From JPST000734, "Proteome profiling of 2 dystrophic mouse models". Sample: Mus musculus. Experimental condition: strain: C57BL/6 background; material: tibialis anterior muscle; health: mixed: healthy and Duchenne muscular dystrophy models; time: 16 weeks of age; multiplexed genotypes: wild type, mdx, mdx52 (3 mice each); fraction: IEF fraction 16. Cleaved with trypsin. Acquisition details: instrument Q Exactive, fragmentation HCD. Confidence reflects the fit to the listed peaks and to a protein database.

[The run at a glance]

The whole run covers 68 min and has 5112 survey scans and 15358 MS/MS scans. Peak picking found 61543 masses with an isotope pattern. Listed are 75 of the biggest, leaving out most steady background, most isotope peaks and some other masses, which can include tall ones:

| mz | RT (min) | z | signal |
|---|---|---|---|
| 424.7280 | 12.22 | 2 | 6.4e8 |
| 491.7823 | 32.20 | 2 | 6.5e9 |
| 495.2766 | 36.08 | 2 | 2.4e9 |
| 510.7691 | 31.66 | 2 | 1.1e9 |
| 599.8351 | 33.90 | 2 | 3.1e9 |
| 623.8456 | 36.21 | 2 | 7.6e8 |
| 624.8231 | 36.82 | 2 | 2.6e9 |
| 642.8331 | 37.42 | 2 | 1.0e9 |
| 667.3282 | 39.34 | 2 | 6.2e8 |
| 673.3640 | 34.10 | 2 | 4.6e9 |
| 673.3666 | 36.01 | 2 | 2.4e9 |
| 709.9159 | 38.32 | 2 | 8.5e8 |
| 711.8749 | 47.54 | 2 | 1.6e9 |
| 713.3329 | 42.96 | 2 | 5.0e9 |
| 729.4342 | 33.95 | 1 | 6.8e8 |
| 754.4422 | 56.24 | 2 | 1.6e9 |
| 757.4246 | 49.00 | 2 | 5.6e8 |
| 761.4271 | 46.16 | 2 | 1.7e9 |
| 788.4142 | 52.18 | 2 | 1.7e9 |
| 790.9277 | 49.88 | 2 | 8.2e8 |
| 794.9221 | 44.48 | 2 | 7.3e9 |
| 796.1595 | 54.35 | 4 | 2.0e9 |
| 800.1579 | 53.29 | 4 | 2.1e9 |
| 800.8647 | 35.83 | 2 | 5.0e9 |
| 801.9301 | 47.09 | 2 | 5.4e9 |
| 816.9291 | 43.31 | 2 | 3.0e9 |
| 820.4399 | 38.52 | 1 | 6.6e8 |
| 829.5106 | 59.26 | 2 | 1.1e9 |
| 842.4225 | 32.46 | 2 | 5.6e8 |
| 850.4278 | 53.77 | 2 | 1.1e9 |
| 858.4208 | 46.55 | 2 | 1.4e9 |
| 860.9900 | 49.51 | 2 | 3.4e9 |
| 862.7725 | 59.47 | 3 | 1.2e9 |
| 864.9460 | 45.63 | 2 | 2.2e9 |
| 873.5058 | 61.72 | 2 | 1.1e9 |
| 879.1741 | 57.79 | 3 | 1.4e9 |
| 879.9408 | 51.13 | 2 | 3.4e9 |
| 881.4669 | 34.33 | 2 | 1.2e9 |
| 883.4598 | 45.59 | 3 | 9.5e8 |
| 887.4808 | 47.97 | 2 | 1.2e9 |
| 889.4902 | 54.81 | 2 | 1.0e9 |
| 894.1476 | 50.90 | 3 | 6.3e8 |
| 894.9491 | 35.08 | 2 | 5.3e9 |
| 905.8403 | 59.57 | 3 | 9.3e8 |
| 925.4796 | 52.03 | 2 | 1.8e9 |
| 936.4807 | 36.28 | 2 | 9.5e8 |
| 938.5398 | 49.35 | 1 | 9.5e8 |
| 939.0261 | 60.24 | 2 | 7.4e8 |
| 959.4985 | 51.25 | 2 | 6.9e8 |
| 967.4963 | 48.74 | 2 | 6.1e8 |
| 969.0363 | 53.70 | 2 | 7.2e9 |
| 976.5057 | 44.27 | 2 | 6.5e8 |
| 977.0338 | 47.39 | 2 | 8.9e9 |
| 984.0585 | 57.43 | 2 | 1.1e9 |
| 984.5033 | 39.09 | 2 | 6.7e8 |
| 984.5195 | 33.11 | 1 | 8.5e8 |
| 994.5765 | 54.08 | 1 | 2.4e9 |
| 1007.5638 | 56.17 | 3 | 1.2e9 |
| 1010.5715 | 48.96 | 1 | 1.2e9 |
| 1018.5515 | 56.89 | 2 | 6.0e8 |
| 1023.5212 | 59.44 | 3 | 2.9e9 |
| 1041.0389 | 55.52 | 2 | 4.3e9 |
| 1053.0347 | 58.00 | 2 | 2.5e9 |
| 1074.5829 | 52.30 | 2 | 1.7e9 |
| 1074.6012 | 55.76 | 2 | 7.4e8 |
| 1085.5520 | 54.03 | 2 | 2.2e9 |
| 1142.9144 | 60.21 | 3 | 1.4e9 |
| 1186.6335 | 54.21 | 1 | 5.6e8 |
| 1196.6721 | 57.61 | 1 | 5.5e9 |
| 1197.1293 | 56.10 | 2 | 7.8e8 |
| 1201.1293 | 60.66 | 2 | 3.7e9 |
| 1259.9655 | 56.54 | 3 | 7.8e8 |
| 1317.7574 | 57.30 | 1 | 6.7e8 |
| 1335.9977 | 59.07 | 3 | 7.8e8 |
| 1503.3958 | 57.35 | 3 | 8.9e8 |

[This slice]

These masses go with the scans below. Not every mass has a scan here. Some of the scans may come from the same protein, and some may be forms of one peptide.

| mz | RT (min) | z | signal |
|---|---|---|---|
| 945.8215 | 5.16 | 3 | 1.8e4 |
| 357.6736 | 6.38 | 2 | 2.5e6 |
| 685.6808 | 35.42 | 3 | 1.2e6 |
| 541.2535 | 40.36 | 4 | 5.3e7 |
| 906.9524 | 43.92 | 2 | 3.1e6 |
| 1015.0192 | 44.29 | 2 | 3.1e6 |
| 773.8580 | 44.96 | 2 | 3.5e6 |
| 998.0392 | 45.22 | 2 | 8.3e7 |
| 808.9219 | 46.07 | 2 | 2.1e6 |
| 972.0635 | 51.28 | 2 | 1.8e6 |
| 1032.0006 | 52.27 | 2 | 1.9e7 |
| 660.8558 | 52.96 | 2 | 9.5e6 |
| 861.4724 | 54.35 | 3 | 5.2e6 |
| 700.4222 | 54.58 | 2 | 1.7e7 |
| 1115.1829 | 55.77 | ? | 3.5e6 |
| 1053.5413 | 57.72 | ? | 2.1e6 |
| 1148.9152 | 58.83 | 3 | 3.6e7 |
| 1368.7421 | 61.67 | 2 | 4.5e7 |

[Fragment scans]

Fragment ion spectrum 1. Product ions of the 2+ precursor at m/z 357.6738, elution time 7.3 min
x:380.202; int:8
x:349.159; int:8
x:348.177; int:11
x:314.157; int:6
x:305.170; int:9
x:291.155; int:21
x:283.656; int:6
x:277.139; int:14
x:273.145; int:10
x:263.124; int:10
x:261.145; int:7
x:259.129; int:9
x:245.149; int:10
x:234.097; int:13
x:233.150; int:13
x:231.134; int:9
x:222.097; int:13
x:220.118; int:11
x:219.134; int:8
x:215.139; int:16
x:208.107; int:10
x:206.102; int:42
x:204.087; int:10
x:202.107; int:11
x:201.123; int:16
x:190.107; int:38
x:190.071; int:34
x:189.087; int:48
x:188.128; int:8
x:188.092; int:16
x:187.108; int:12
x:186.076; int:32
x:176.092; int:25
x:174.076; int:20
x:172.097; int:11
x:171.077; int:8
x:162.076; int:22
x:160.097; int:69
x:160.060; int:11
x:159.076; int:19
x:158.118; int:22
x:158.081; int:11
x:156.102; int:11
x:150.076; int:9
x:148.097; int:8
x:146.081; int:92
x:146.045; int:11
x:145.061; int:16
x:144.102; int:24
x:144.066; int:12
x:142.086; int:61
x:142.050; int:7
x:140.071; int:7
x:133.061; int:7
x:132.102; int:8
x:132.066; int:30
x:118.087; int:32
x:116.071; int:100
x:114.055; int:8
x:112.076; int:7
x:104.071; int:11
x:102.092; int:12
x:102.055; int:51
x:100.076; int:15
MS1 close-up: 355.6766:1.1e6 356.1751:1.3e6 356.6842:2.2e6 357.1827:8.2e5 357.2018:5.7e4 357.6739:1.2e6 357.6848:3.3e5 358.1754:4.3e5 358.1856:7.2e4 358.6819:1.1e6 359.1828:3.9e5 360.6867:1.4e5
Assignments: no assignments
Leading candidate: unknown

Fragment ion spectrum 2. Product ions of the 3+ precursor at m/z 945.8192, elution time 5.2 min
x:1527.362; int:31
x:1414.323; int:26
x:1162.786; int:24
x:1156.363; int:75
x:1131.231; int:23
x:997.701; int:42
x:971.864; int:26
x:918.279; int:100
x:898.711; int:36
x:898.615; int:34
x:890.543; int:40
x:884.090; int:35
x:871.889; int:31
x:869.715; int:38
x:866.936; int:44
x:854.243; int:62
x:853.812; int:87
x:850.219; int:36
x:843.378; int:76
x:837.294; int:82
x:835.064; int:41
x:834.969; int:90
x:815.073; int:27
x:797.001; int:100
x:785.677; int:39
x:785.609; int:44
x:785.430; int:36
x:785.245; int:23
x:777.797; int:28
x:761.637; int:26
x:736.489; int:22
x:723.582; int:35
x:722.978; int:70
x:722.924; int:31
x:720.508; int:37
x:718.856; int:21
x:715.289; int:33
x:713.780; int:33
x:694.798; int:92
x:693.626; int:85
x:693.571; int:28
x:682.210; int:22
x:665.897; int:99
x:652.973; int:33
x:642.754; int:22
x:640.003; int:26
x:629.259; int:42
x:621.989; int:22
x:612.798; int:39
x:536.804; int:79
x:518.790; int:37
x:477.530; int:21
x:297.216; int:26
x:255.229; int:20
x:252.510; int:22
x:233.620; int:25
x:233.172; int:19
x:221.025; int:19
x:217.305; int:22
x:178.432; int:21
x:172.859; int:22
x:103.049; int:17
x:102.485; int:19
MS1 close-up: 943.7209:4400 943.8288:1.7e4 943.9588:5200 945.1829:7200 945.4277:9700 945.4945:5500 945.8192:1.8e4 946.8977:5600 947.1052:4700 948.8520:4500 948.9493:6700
Assignments: no assignments
Leading candidate: unidentified

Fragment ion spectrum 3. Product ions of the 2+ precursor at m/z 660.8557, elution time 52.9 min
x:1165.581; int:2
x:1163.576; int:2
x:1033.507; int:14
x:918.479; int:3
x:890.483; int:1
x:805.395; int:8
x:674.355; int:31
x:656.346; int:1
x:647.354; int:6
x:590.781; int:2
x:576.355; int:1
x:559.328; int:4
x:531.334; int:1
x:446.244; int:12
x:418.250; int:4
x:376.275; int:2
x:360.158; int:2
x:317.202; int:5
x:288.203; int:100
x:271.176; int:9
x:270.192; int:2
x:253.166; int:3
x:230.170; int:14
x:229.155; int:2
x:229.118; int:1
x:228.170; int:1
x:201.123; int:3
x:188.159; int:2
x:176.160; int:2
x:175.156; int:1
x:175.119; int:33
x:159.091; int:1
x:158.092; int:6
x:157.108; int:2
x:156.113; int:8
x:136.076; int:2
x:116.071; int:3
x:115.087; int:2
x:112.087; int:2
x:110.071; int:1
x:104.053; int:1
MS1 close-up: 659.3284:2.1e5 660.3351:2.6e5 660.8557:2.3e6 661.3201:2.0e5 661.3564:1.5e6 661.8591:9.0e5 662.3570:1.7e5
Assignments: 175.119: y1+, 288.203: y2+, 647.354: y5+, 317.202: b1+, 446.244: b2+, 559.328: b3+, 674.355: b4+, 805.395: b5+, 918.479: b6+, 1033.507: b7+, 157.108: y1-H2O+, 158.092: y1-NH3+, 270.192: y2-H2O+, 271.176: y2-NH3+, 656.346: b4-H2O+, 418.250: a2+, 531.334: a3+, 890.483: a6+, 201.123: int. LD-CO, 229.118: int. LD, 360.158: int. LDM, 104.053: imm M, 112.087: imm R-NH3, 230.170: intact tag
Leading candidate: [+229.1629]-SELDMLDIR
Certainty: 99%
Source protein: Annexin A6 (Anxa6, P14824)

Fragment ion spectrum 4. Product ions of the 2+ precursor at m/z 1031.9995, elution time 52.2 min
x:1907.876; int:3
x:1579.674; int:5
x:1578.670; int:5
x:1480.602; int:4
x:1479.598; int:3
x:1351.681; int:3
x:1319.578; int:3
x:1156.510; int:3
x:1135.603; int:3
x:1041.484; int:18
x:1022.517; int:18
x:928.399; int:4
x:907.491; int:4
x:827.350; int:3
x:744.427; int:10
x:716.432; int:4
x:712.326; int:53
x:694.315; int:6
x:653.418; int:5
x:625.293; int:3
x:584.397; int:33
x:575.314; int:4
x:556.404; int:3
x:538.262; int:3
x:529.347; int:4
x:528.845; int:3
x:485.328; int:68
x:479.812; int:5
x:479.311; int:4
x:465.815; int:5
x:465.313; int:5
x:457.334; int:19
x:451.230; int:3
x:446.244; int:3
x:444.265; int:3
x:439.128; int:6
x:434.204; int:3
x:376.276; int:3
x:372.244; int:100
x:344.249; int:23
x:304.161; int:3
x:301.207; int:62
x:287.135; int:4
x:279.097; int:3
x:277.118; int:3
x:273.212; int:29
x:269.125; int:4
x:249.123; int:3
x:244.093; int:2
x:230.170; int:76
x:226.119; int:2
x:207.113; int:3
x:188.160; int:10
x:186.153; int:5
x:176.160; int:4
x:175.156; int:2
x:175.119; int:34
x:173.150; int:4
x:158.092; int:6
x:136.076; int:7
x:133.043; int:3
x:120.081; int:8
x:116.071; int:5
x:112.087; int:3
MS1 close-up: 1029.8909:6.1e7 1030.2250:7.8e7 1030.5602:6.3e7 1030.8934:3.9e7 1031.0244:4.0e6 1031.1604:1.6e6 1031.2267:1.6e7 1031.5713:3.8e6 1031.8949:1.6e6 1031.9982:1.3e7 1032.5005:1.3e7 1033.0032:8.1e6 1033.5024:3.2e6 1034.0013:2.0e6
Assignments: 175.119: y1+, 304.161: y2+, 451.230: y3+, 538.262: y4+, 625.293: y5+, 712.326: y6+, 827.350: y7+, 928.399: y8+, 1041.484: y9+, 1156.510: y10+, 1319.578: y11+, 1479.598: y12+, 1578.670: y13+, 301.207: b1+, 372.244: b2+, 485.328: b3+, 584.397: b4+, 744.427: b5+, 907.491: b6+, 1022.517: b7+, 1135.603: b8+, 1351.681: b10+, 158.092: y1-NH3+, 287.135: y2-NH3+, 434.204: y3-NH3+, 694.315: y6-H2O+, 273.212: a1+, 344.249: a2+, 457.334: a3+, 556.404: a4+, 716.432: a5+, 249.123: int. FE-CO, 277.118: int. FE, 279.097: int. YD, 439.128: int. C[+57.0215]YD, 112.087: imm R-NH3, 120.081: imm F, 133.043: imm C(cam), 136.076: imm Y, 230.170: intact tag, 1480.602: y12+ 13C, 1579.674: y13+ 13C
Leading candidate: [+229.1629]-AAIVC[+57.0215]YDLTDSSSFER
Certainty: 99%
Source protein: Ras-related protein Rab-24 (Rab24, P35290)

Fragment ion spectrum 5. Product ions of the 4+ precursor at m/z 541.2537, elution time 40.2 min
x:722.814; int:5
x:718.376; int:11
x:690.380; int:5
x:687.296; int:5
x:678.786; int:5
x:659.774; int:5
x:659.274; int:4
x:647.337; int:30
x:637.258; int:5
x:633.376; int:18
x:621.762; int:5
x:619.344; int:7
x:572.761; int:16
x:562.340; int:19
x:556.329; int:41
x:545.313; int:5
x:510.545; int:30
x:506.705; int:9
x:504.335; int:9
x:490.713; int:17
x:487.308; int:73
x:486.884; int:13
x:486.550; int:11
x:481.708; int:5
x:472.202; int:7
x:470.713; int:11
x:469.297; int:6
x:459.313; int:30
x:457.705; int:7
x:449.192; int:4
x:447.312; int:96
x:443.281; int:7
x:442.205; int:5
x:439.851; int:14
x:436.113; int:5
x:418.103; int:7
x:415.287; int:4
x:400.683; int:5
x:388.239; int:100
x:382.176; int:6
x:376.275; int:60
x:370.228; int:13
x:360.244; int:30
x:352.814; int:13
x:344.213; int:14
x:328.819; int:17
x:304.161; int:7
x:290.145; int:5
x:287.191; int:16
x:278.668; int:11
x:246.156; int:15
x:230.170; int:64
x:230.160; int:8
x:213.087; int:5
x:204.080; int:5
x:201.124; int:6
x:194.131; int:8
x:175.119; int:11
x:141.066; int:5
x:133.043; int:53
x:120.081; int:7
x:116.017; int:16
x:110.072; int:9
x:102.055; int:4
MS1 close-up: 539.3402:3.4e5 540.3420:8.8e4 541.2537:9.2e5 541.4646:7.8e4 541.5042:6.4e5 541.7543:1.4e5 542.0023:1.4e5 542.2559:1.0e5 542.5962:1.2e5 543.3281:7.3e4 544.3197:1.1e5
Assignments: no assignments
Leading candidate: none found

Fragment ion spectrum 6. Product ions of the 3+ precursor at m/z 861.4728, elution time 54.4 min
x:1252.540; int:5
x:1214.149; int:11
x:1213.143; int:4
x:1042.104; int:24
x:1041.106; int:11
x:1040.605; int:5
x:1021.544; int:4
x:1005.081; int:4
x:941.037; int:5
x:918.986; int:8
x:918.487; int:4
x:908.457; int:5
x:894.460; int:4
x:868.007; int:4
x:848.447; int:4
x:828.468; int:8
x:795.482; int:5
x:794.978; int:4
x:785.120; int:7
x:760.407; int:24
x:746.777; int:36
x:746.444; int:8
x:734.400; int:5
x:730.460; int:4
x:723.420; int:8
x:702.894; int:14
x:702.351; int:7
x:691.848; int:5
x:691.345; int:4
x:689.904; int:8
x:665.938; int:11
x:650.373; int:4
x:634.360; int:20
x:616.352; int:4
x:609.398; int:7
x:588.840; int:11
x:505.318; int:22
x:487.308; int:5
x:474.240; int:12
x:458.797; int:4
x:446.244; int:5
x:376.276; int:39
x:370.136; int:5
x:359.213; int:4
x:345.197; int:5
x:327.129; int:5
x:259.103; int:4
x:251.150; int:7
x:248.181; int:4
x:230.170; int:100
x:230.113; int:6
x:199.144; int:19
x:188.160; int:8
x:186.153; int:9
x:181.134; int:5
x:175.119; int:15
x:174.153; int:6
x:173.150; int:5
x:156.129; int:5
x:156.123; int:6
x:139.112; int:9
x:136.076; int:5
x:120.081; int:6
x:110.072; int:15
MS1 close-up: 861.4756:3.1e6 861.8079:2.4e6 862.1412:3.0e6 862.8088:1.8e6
Assignments: 376.276: y1+, 505.318: y2+, 634.360: y3+, 609.398: y6++, 665.938: y7++, 730.460: y8++, 794.978: y9++, 941.037: y11++, 359.213: b1+, 474.240: b2+, 702.351: b3+, 1252.540: b7+, 918.487: b10++, 487.308: y2-H2O+, 616.352: y3-H2O+, 446.244: a2+, 136.076: imm Y, 230.170: intact tag, 795.482: y9++ 13C, 918.986: b10++ 13C
Leading candidate: [+229.1629]-EDK[+100.0160]YEEEIK[+229.1629]LLEEK[+229.1629]
Certainty: 90%
Source protein: Tropomyosin beta chain (Tpm2, P58774)

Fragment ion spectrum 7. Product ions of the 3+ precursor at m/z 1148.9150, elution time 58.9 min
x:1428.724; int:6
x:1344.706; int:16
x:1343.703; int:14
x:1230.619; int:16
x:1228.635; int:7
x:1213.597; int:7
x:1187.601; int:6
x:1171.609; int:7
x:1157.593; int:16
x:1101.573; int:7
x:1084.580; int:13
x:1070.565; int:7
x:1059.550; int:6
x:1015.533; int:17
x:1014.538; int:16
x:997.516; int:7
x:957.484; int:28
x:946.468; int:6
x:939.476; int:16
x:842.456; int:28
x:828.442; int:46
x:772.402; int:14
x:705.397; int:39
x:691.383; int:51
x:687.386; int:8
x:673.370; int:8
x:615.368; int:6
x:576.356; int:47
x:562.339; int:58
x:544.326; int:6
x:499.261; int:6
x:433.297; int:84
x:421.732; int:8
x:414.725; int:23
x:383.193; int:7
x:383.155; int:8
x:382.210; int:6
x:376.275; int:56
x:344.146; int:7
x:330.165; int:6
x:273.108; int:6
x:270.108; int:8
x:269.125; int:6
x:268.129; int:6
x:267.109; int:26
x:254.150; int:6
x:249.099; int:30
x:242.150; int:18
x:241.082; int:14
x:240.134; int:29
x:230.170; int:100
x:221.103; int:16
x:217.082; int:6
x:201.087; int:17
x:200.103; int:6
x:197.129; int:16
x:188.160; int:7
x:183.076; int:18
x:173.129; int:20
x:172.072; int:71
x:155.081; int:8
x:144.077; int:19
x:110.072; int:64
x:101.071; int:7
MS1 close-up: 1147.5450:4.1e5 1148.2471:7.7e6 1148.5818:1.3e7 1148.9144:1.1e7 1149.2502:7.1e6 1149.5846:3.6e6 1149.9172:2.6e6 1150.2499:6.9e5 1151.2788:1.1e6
Assignments: 376.275: y1+, 433.297: y2+, 562.339: y3+, 691.383: y4+, 828.442: y5+, 414.725: y5++, 957.484: y6+, 1070.565: y7+, 1157.593: y8+, 1228.635: y9+, 1428.724: y11+, 544.326: y3-H2O+, 673.370: y4-H2O+, 939.476: y6-H2O+, 330.165: int. SLE, 615.368: int. QEK[+229.1629], 101.071: imm Q, 110.072: imm H, 230.170: intact tag
Leading candidate: [+229.1629]-EQEK[+229.1629]C[+57.0215]ELQAALEEAEASLEHEEGK[+229.1629]
Certainty: 45%
Also possible: [+229.1629]-EQEK[+229.1629]C[+57.0215]EIQAALEEAEASLEHEEGK[+229.1629] - 45%
Source protein: Myosin-2 (Myh2, G3UW82) (or a close relative)

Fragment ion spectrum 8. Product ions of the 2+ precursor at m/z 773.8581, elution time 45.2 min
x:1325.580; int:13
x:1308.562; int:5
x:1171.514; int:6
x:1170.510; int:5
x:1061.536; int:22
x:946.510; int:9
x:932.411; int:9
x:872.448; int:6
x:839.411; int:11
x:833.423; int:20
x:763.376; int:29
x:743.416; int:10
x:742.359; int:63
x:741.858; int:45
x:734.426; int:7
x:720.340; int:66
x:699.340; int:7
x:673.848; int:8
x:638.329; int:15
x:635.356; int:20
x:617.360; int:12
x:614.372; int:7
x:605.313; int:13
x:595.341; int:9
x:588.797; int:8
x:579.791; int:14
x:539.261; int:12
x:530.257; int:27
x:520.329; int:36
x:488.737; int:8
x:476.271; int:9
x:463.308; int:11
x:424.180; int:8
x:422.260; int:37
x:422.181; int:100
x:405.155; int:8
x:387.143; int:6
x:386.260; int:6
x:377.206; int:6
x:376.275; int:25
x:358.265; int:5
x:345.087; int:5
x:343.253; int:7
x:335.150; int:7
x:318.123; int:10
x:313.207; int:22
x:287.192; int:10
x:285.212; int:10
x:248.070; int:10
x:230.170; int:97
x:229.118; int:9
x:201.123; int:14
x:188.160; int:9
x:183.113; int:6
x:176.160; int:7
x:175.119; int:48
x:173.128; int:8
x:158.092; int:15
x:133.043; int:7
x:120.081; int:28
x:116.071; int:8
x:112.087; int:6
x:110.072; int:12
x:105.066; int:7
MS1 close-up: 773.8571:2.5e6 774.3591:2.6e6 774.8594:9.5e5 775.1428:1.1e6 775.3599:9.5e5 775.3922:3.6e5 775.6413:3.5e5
Assignments: 175.119: y1+, 335.150: y2+, 422.181: y3+, 763.376: y6+, 1170.510: y9+, 377.206: b1+, 158.092: y1-NH3+, 318.123: y2-NH3+, 405.155: y3-NH3+, 476.271: b2-CH4SO+, 605.313: b3-CH4SO+, 720.340: b4-CH4SO+, 833.423: b5-CH4SO+, 946.510: b6-CH4SO+, 1061.536: b7-CH4SO+, 741.858: precursor-CH4SO++, 112.087: imm R-NH3, 133.043: imm C(cam), 230.170: intact tag, 742.359: precursor-CH4SO++ 13C, 1171.514: y9+ 13C
Leading candidate: [+229.1629]-M[+15.9949]YEDLLDSC[+57.0215]R
Certainty: 99%
Source protein: Component of Sp100-rs (Csprs, Q99388) (or a close relative)

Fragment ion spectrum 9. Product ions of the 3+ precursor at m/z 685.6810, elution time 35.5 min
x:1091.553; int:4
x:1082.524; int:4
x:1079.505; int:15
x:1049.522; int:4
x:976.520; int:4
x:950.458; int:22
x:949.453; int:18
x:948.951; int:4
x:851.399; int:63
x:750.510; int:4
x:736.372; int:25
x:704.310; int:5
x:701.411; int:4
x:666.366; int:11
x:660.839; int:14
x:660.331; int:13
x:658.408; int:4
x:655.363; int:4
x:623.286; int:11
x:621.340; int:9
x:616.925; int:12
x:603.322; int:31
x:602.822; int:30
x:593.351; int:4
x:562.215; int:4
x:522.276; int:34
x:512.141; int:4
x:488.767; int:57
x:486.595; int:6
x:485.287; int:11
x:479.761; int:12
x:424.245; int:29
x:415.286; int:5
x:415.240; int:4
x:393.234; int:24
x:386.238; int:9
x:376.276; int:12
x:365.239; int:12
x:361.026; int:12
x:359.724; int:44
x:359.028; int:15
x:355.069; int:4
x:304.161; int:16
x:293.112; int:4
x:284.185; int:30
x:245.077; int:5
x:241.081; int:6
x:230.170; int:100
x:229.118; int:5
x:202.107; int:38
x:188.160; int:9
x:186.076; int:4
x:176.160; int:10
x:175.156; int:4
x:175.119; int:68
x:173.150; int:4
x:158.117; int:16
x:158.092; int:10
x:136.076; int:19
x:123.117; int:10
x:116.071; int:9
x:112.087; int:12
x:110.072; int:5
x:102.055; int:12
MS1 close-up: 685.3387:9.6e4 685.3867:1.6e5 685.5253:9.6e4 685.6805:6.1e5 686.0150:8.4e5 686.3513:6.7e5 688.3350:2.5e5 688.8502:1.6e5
Assignments: 175.119: y1+, 304.161: y2+, 359.724: y4++, 424.245: y5++, 976.520: y6+, 488.767: y6++, 1091.553: y7+, 602.822: y8++, 660.331: y9++, 393.234: b1+, 522.276: b2+, 621.340: b3+, 736.372: b4+, 851.399: b5+, 1079.505: b7+, 158.092: y1-NH3+, 701.411: y4-NH3+, 415.240: y5-H2O++, 479.761: y6-H2O++, 365.239: a1+, 593.351: a3+, 229.118: int. EV, 245.077: int. DE, 415.286: int. GK[+229.1629], 102.055: imm E, 112.087: imm R-NH3, 136.076: imm Y, 230.170: intact tag, 603.322: y8++ 13C, 660.839: y9++ 13C
Leading candidate: [+229.1629]-YEVDDIDEEGK[+229.1629]ER
Certainty: 99%
Source protein: SAGA-associated factor 29 (Sgf29, Q9DA08)

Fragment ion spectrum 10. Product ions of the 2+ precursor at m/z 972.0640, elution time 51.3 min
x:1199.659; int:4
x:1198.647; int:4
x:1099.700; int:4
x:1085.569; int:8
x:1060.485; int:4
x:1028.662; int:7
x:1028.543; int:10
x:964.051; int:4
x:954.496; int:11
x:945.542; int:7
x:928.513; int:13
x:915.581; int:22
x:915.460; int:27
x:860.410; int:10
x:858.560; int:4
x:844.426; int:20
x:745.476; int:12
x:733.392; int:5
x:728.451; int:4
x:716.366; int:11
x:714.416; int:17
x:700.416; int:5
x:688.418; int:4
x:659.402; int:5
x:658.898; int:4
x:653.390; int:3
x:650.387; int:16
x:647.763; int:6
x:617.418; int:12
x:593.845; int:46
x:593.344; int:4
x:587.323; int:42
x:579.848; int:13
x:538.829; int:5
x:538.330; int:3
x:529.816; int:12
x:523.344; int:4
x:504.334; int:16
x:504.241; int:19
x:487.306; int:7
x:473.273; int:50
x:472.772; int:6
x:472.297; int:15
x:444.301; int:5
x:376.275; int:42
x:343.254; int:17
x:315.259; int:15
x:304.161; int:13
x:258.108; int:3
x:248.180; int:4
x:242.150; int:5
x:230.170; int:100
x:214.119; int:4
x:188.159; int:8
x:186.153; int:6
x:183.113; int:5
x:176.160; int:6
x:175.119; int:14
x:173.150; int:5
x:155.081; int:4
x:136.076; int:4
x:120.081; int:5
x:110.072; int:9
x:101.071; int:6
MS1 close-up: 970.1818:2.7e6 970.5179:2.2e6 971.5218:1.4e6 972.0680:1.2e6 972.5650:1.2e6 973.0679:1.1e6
Assignments: 376.275: y1+, 504.334: y2+, 617.418: y3+, 745.476: y4+, 858.560: y5+, 915.581: y6+, 1028.662: y7+, 1099.700: y8+, 343.254: b1+, 472.297: b2+, 587.323: b3+, 716.366: b4+, 844.426: b5+, 915.460: b6+, 1028.543: b7+, 1085.569: b8+, 1198.647: b9+, 487.306: y2-NH3+, 728.451: y4-NH3+, 315.259: a1+, 444.301: a2+, 242.150: int. AIG, 101.071: imm Q, 230.170: intact tag, 1199.659: b9+ 13C
Leading candidate: [+229.1629]-IEDEQAIGIQLQK[+229.1629]
Certainty: 99%
Source protein: Myosin-2 (Myh2, G3UW82)

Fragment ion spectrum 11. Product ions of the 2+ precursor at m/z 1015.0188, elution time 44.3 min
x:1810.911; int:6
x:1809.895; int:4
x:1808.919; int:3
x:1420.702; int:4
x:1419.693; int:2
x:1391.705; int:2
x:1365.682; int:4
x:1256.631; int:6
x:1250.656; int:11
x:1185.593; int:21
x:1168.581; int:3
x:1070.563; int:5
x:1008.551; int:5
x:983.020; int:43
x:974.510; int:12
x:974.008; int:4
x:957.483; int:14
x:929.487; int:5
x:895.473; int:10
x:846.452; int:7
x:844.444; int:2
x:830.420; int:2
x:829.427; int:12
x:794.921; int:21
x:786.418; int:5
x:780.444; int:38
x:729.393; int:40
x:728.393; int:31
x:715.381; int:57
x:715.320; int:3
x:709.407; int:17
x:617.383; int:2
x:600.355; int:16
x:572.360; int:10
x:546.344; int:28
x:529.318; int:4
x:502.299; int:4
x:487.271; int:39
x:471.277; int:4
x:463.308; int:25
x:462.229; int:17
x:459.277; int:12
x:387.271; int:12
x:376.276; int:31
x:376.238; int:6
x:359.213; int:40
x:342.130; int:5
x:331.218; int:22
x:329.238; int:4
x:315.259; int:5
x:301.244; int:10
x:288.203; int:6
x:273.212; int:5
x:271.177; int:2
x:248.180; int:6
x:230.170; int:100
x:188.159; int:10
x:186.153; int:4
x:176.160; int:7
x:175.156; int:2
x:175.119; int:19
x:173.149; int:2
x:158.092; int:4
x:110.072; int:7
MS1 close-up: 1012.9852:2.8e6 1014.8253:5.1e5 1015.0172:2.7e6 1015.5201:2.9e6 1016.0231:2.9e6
Assignments: 376.276: y1+, 463.308: y2+, 844.444: y5+, 359.213: b1+, 487.271: b2+, 600.355: b3+, 715.381: b4+, 829.427: b5+, 957.483: b6+, 1070.563: b7+, 1185.593: b8+, 1256.631: b9+, 1419.693: b10+, 546.344: y3-CH4SO+, 709.407: y4-CH4SO+, 780.444: y5-CH4SO+, 895.473: y6-CH4SO+, 1008.551: y7-CH4SO+, 1250.656: y9-CH4SO+, 1365.682: y10-CH4SO+, 331.218: a1+, 459.277: a2+, 572.360: a3+, 929.487: a6+, 1391.705: a10+, 983.020: precursor-CH4SO++, 230.170: intact tag
Leading candidate: [+229.1629]-EQLDNQLDAYM[+15.9949]SK[+229.1629]
Certainty: 99%
Source protein: Chromatin target of PRMT1 protein (Chtop, Q9CY57)

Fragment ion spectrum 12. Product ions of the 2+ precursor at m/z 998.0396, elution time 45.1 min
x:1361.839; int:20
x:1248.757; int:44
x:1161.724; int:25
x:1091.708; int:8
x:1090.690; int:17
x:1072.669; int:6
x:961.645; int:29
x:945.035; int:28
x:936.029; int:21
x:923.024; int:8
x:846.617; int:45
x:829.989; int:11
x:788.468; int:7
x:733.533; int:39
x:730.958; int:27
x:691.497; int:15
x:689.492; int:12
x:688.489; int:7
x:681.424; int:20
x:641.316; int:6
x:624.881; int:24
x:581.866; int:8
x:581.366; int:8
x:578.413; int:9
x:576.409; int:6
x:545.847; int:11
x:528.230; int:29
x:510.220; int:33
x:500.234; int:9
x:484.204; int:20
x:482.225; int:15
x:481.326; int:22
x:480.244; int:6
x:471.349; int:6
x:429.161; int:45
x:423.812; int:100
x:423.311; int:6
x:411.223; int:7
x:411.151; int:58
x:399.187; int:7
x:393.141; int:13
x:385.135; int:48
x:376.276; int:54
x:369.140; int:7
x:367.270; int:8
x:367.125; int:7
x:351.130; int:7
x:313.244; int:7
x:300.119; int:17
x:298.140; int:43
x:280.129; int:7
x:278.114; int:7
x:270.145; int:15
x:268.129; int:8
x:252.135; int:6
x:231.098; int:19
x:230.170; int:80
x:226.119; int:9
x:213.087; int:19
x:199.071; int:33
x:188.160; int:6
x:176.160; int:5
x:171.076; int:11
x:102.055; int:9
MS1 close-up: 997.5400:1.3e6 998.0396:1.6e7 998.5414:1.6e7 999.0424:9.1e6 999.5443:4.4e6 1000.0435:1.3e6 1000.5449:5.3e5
Assignments: no assignments
Leading candidate: unidentified

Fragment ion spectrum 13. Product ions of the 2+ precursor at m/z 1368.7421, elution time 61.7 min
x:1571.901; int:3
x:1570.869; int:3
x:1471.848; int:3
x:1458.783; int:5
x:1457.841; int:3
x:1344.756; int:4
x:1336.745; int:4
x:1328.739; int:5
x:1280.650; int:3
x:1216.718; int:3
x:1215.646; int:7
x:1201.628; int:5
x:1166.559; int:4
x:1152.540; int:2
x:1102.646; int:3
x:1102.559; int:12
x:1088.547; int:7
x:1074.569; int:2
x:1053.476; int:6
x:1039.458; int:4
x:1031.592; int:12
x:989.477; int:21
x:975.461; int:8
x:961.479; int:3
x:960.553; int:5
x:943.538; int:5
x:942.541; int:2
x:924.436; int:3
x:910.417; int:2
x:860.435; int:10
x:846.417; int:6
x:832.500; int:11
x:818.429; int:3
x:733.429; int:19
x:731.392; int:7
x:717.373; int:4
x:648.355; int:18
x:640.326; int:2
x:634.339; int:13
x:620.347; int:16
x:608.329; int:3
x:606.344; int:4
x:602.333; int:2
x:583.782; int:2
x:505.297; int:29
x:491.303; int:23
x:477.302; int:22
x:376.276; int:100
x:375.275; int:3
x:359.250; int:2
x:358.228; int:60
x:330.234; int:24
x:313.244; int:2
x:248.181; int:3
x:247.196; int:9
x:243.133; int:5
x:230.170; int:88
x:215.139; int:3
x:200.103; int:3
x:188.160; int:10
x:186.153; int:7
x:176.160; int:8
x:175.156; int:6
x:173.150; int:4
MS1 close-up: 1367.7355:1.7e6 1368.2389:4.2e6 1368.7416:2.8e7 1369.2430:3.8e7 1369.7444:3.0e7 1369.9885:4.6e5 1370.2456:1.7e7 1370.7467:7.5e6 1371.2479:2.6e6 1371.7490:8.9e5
Assignments: 376.276: y1+, 491.303: y2+, 620.347: y3+, 733.429: y4+, 832.500: y5+, 960.553: y6+, 1031.592: y7+, 1344.756: y10+, 1457.841: y11+, 358.228: b1+, 505.297: b2+, 634.339: b3+, 910.417: b5+, 1053.476: b6+, 1166.559: b7+, 359.250: y1-NH3+, 602.333: y3-H2O+, 942.541: y6-H2O+, 943.538: y6-NH3+, 717.373: b4-CH4SO+, 846.417: b5-CH4SO+, 989.477: b6-CH4SO+, 1102.559: b7-CH4SO+, 1215.646: b8-CH4SO+, 330.234: a1+, 477.302: a2+, 606.344: a3+, 1336.745: precursor-CH4SO++, 200.103: int. AQ, 215.139: int. LE-CO, 243.133: int. LE, 230.170: intact tag
Leading candidate: [+229.1629]-QFEM[+15.9949]EE[+14.0157]LILELAAQVLEDK[+229.1629]
Certainty: 35%
Also possible: [+229.1629]-QFE[+14.0157]M[+15.9949]EELILELAAQVLEDK[+229.1629] - 25%; [+229.1629]-QFEM[+15.9949]E[+14.0157]ELILELAAQVLEDK[+229.1629] - 25%
Source protein: Calsequestrin-1 (Casq1, O09165)

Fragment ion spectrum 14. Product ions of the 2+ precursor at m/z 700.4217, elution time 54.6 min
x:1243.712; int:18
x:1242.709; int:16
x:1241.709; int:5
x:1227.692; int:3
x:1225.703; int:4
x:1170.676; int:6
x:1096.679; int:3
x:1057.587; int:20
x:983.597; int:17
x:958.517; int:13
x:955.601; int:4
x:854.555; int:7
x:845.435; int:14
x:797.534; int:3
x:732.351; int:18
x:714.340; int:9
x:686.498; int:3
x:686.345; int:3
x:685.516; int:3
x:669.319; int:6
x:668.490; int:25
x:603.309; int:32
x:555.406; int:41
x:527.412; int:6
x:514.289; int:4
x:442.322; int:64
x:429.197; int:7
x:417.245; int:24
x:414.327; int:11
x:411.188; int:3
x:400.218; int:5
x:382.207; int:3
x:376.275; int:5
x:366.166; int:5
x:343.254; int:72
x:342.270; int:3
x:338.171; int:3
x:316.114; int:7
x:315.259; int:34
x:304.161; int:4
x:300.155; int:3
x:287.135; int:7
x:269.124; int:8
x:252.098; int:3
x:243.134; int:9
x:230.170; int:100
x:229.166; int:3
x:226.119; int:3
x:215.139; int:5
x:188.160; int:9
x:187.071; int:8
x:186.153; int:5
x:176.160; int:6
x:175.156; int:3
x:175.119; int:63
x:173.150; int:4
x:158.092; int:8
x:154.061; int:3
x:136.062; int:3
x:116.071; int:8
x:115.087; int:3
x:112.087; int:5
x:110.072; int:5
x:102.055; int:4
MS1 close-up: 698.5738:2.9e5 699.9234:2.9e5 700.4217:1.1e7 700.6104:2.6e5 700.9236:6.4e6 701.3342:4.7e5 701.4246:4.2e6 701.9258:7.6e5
Assignments: 175.119: y1+, 304.161: y2+, 417.245: y3+, 603.309: y5+, 732.351: y6+, 845.435: y7+, 958.517: y8+, 1057.587: y9+, 343.254: b1+, 442.322: b2+, 555.406: b3+, 668.490: b4+, 797.534: b5+, 854.555: b6+, 983.597: b7+, 1096.679: b8+, 158.092: y1-NH3+, 287.135: y2-NH3+, 400.218: y3-NH3+, 714.340: y6-H2O+, 315.259: a1+, 414.327: a2+, 527.412: a3+, 955.601: a7+, 187.071: int. EG, 215.139: int. LE-CO, 243.134: int. LE, 300.155: int. LEG, 316.114: int. EGE, 429.197: int. LEGE, 102.055: imm E, 112.087: imm R-NH3, 230.170: intact tag
Leading candidate: [+229.1629]-LVILEGELER
Certainty: 99%
Source protein: Tropomyosin beta chain (Tpm2, P58774)

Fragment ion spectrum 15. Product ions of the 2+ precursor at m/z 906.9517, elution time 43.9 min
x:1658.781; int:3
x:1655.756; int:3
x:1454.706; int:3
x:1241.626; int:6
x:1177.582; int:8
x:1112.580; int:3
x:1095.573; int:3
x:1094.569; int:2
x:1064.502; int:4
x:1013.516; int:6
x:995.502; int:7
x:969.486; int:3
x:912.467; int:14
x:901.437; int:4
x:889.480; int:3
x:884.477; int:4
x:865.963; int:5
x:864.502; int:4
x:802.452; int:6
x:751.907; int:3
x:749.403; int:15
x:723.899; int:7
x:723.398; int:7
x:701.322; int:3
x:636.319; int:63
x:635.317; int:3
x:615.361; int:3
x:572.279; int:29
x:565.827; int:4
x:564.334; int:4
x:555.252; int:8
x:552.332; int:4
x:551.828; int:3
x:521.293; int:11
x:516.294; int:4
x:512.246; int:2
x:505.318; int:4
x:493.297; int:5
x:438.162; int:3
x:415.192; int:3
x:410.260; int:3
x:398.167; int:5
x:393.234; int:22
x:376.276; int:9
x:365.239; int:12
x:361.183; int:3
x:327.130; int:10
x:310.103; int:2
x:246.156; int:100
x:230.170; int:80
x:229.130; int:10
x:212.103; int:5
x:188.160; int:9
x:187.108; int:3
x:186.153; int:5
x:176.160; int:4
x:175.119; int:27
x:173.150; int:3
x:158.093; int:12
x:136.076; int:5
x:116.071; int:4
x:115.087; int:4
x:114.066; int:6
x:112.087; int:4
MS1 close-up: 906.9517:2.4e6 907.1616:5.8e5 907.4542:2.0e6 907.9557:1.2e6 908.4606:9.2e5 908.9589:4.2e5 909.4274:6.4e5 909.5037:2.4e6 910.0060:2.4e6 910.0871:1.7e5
Assignments: 175.119: y1+, 246.156: y2+, 361.183: y3+, 572.279: y5+, 701.322: y6+, 901.437: y8+, 1064.502: y9+, 1177.582: y10+, 393.234: b1+, 521.293: b2+, 636.319: b3+, 749.403: b4+, 912.467: b5+, 1013.516: b6+, 1112.580: b7+, 1241.626: b8+, 158.093: y1-NH3+, 229.130: y2-NH3+, 555.252: y5-NH3+, 995.502: b6-H2O+, 1094.569: b7-H2O+, 365.239: a1+, 493.297: a2+, 884.477: a5+, 212.103: int. PN, 327.130: int. PNN[+0.9840], 398.167: int. PNN[+0.9840]A, 112.087: imm R-NH3, 136.076: imm Y, 230.170: intact tag, 1095.573: b7-H2O+ 13C
Leading candidate: [+229.1629]-YQDLYTVEPNN[+0.9840]AR
Certainty: 99%
Source protein: Voltage-dependent calcium channel subunit alpha-2/delta-1 (Cacna2d1, O08532)

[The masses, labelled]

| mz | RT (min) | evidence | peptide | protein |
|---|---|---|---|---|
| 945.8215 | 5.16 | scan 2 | unknown | - |
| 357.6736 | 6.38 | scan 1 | unknown | - |
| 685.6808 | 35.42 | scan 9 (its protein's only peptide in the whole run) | [+229.1629]-YEVDDIDEEGK[+229.1629]ER | Sgf29 (rests on one peptide) |
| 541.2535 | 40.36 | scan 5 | unknown | - |
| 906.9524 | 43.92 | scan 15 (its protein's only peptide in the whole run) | [+229.1629]-YQDLYTVEPNN[+0.9840]AR | Cacna2d1 (rests on one peptide) |
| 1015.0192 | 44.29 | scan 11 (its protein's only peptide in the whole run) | [+229.1629]-EQLDNQLDAYM[+15.9949]SK[+229.1629] | Chtop (rests on one peptide) |
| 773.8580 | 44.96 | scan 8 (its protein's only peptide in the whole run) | [+229.1629]-M[+15.9949]YEDLLDSC[+57.0215]R | Csprs (or a close relative) (rests on one peptide) |
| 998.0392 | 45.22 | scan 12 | unknown | - |
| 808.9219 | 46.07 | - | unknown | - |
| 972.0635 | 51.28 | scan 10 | [+229.1629]-IEDEQAIGIQLQK[+229.1629] | Myh2 |
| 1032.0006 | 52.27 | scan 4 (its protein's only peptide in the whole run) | [+229.1629]-AAIVC[+57.0215]YDLTDSSSFER | Rab24 (rests on one peptide) |
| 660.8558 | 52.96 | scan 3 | [+229.1629]-SELDMLDIR | Anxa6 |
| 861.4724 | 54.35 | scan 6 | [+229.1629]-EDK[+100.0160]YEEEIK[+229.1629]LLEEK[+229.1629] | Tpm2 |
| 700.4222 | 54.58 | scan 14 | [+229.1629]-LVILEGELER | Tpm2 |
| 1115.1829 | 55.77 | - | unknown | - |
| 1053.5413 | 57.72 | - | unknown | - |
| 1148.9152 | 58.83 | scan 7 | [+229.1629]-EQEK[+229.1629]C[+57.0215]ELQAALEEAEASLEHEEGK[+229.1629] (I or L uncertain) | Myh2 (or a close relative) |
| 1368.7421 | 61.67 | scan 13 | [+229.1629]-QFEM[+15.9949]EE[+14.0157]LILELAAQVLEDK[+229.1629] (site uncertain) | Casq1 |

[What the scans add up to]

- Scans 6 and 14: 2 peptides of Tropomyosin beta chain (Tpm2, P58774). These scans cover residues 169-178 and 218-231 of its 284 residues.
- Scans 7 and 10: 2 peptides of Myosin-2 (Myh2, G3UW82). These scans cover residues 1101-1113 and 1541-1564 of its 1942 residues. 1 of the peptides could also come from a close relative.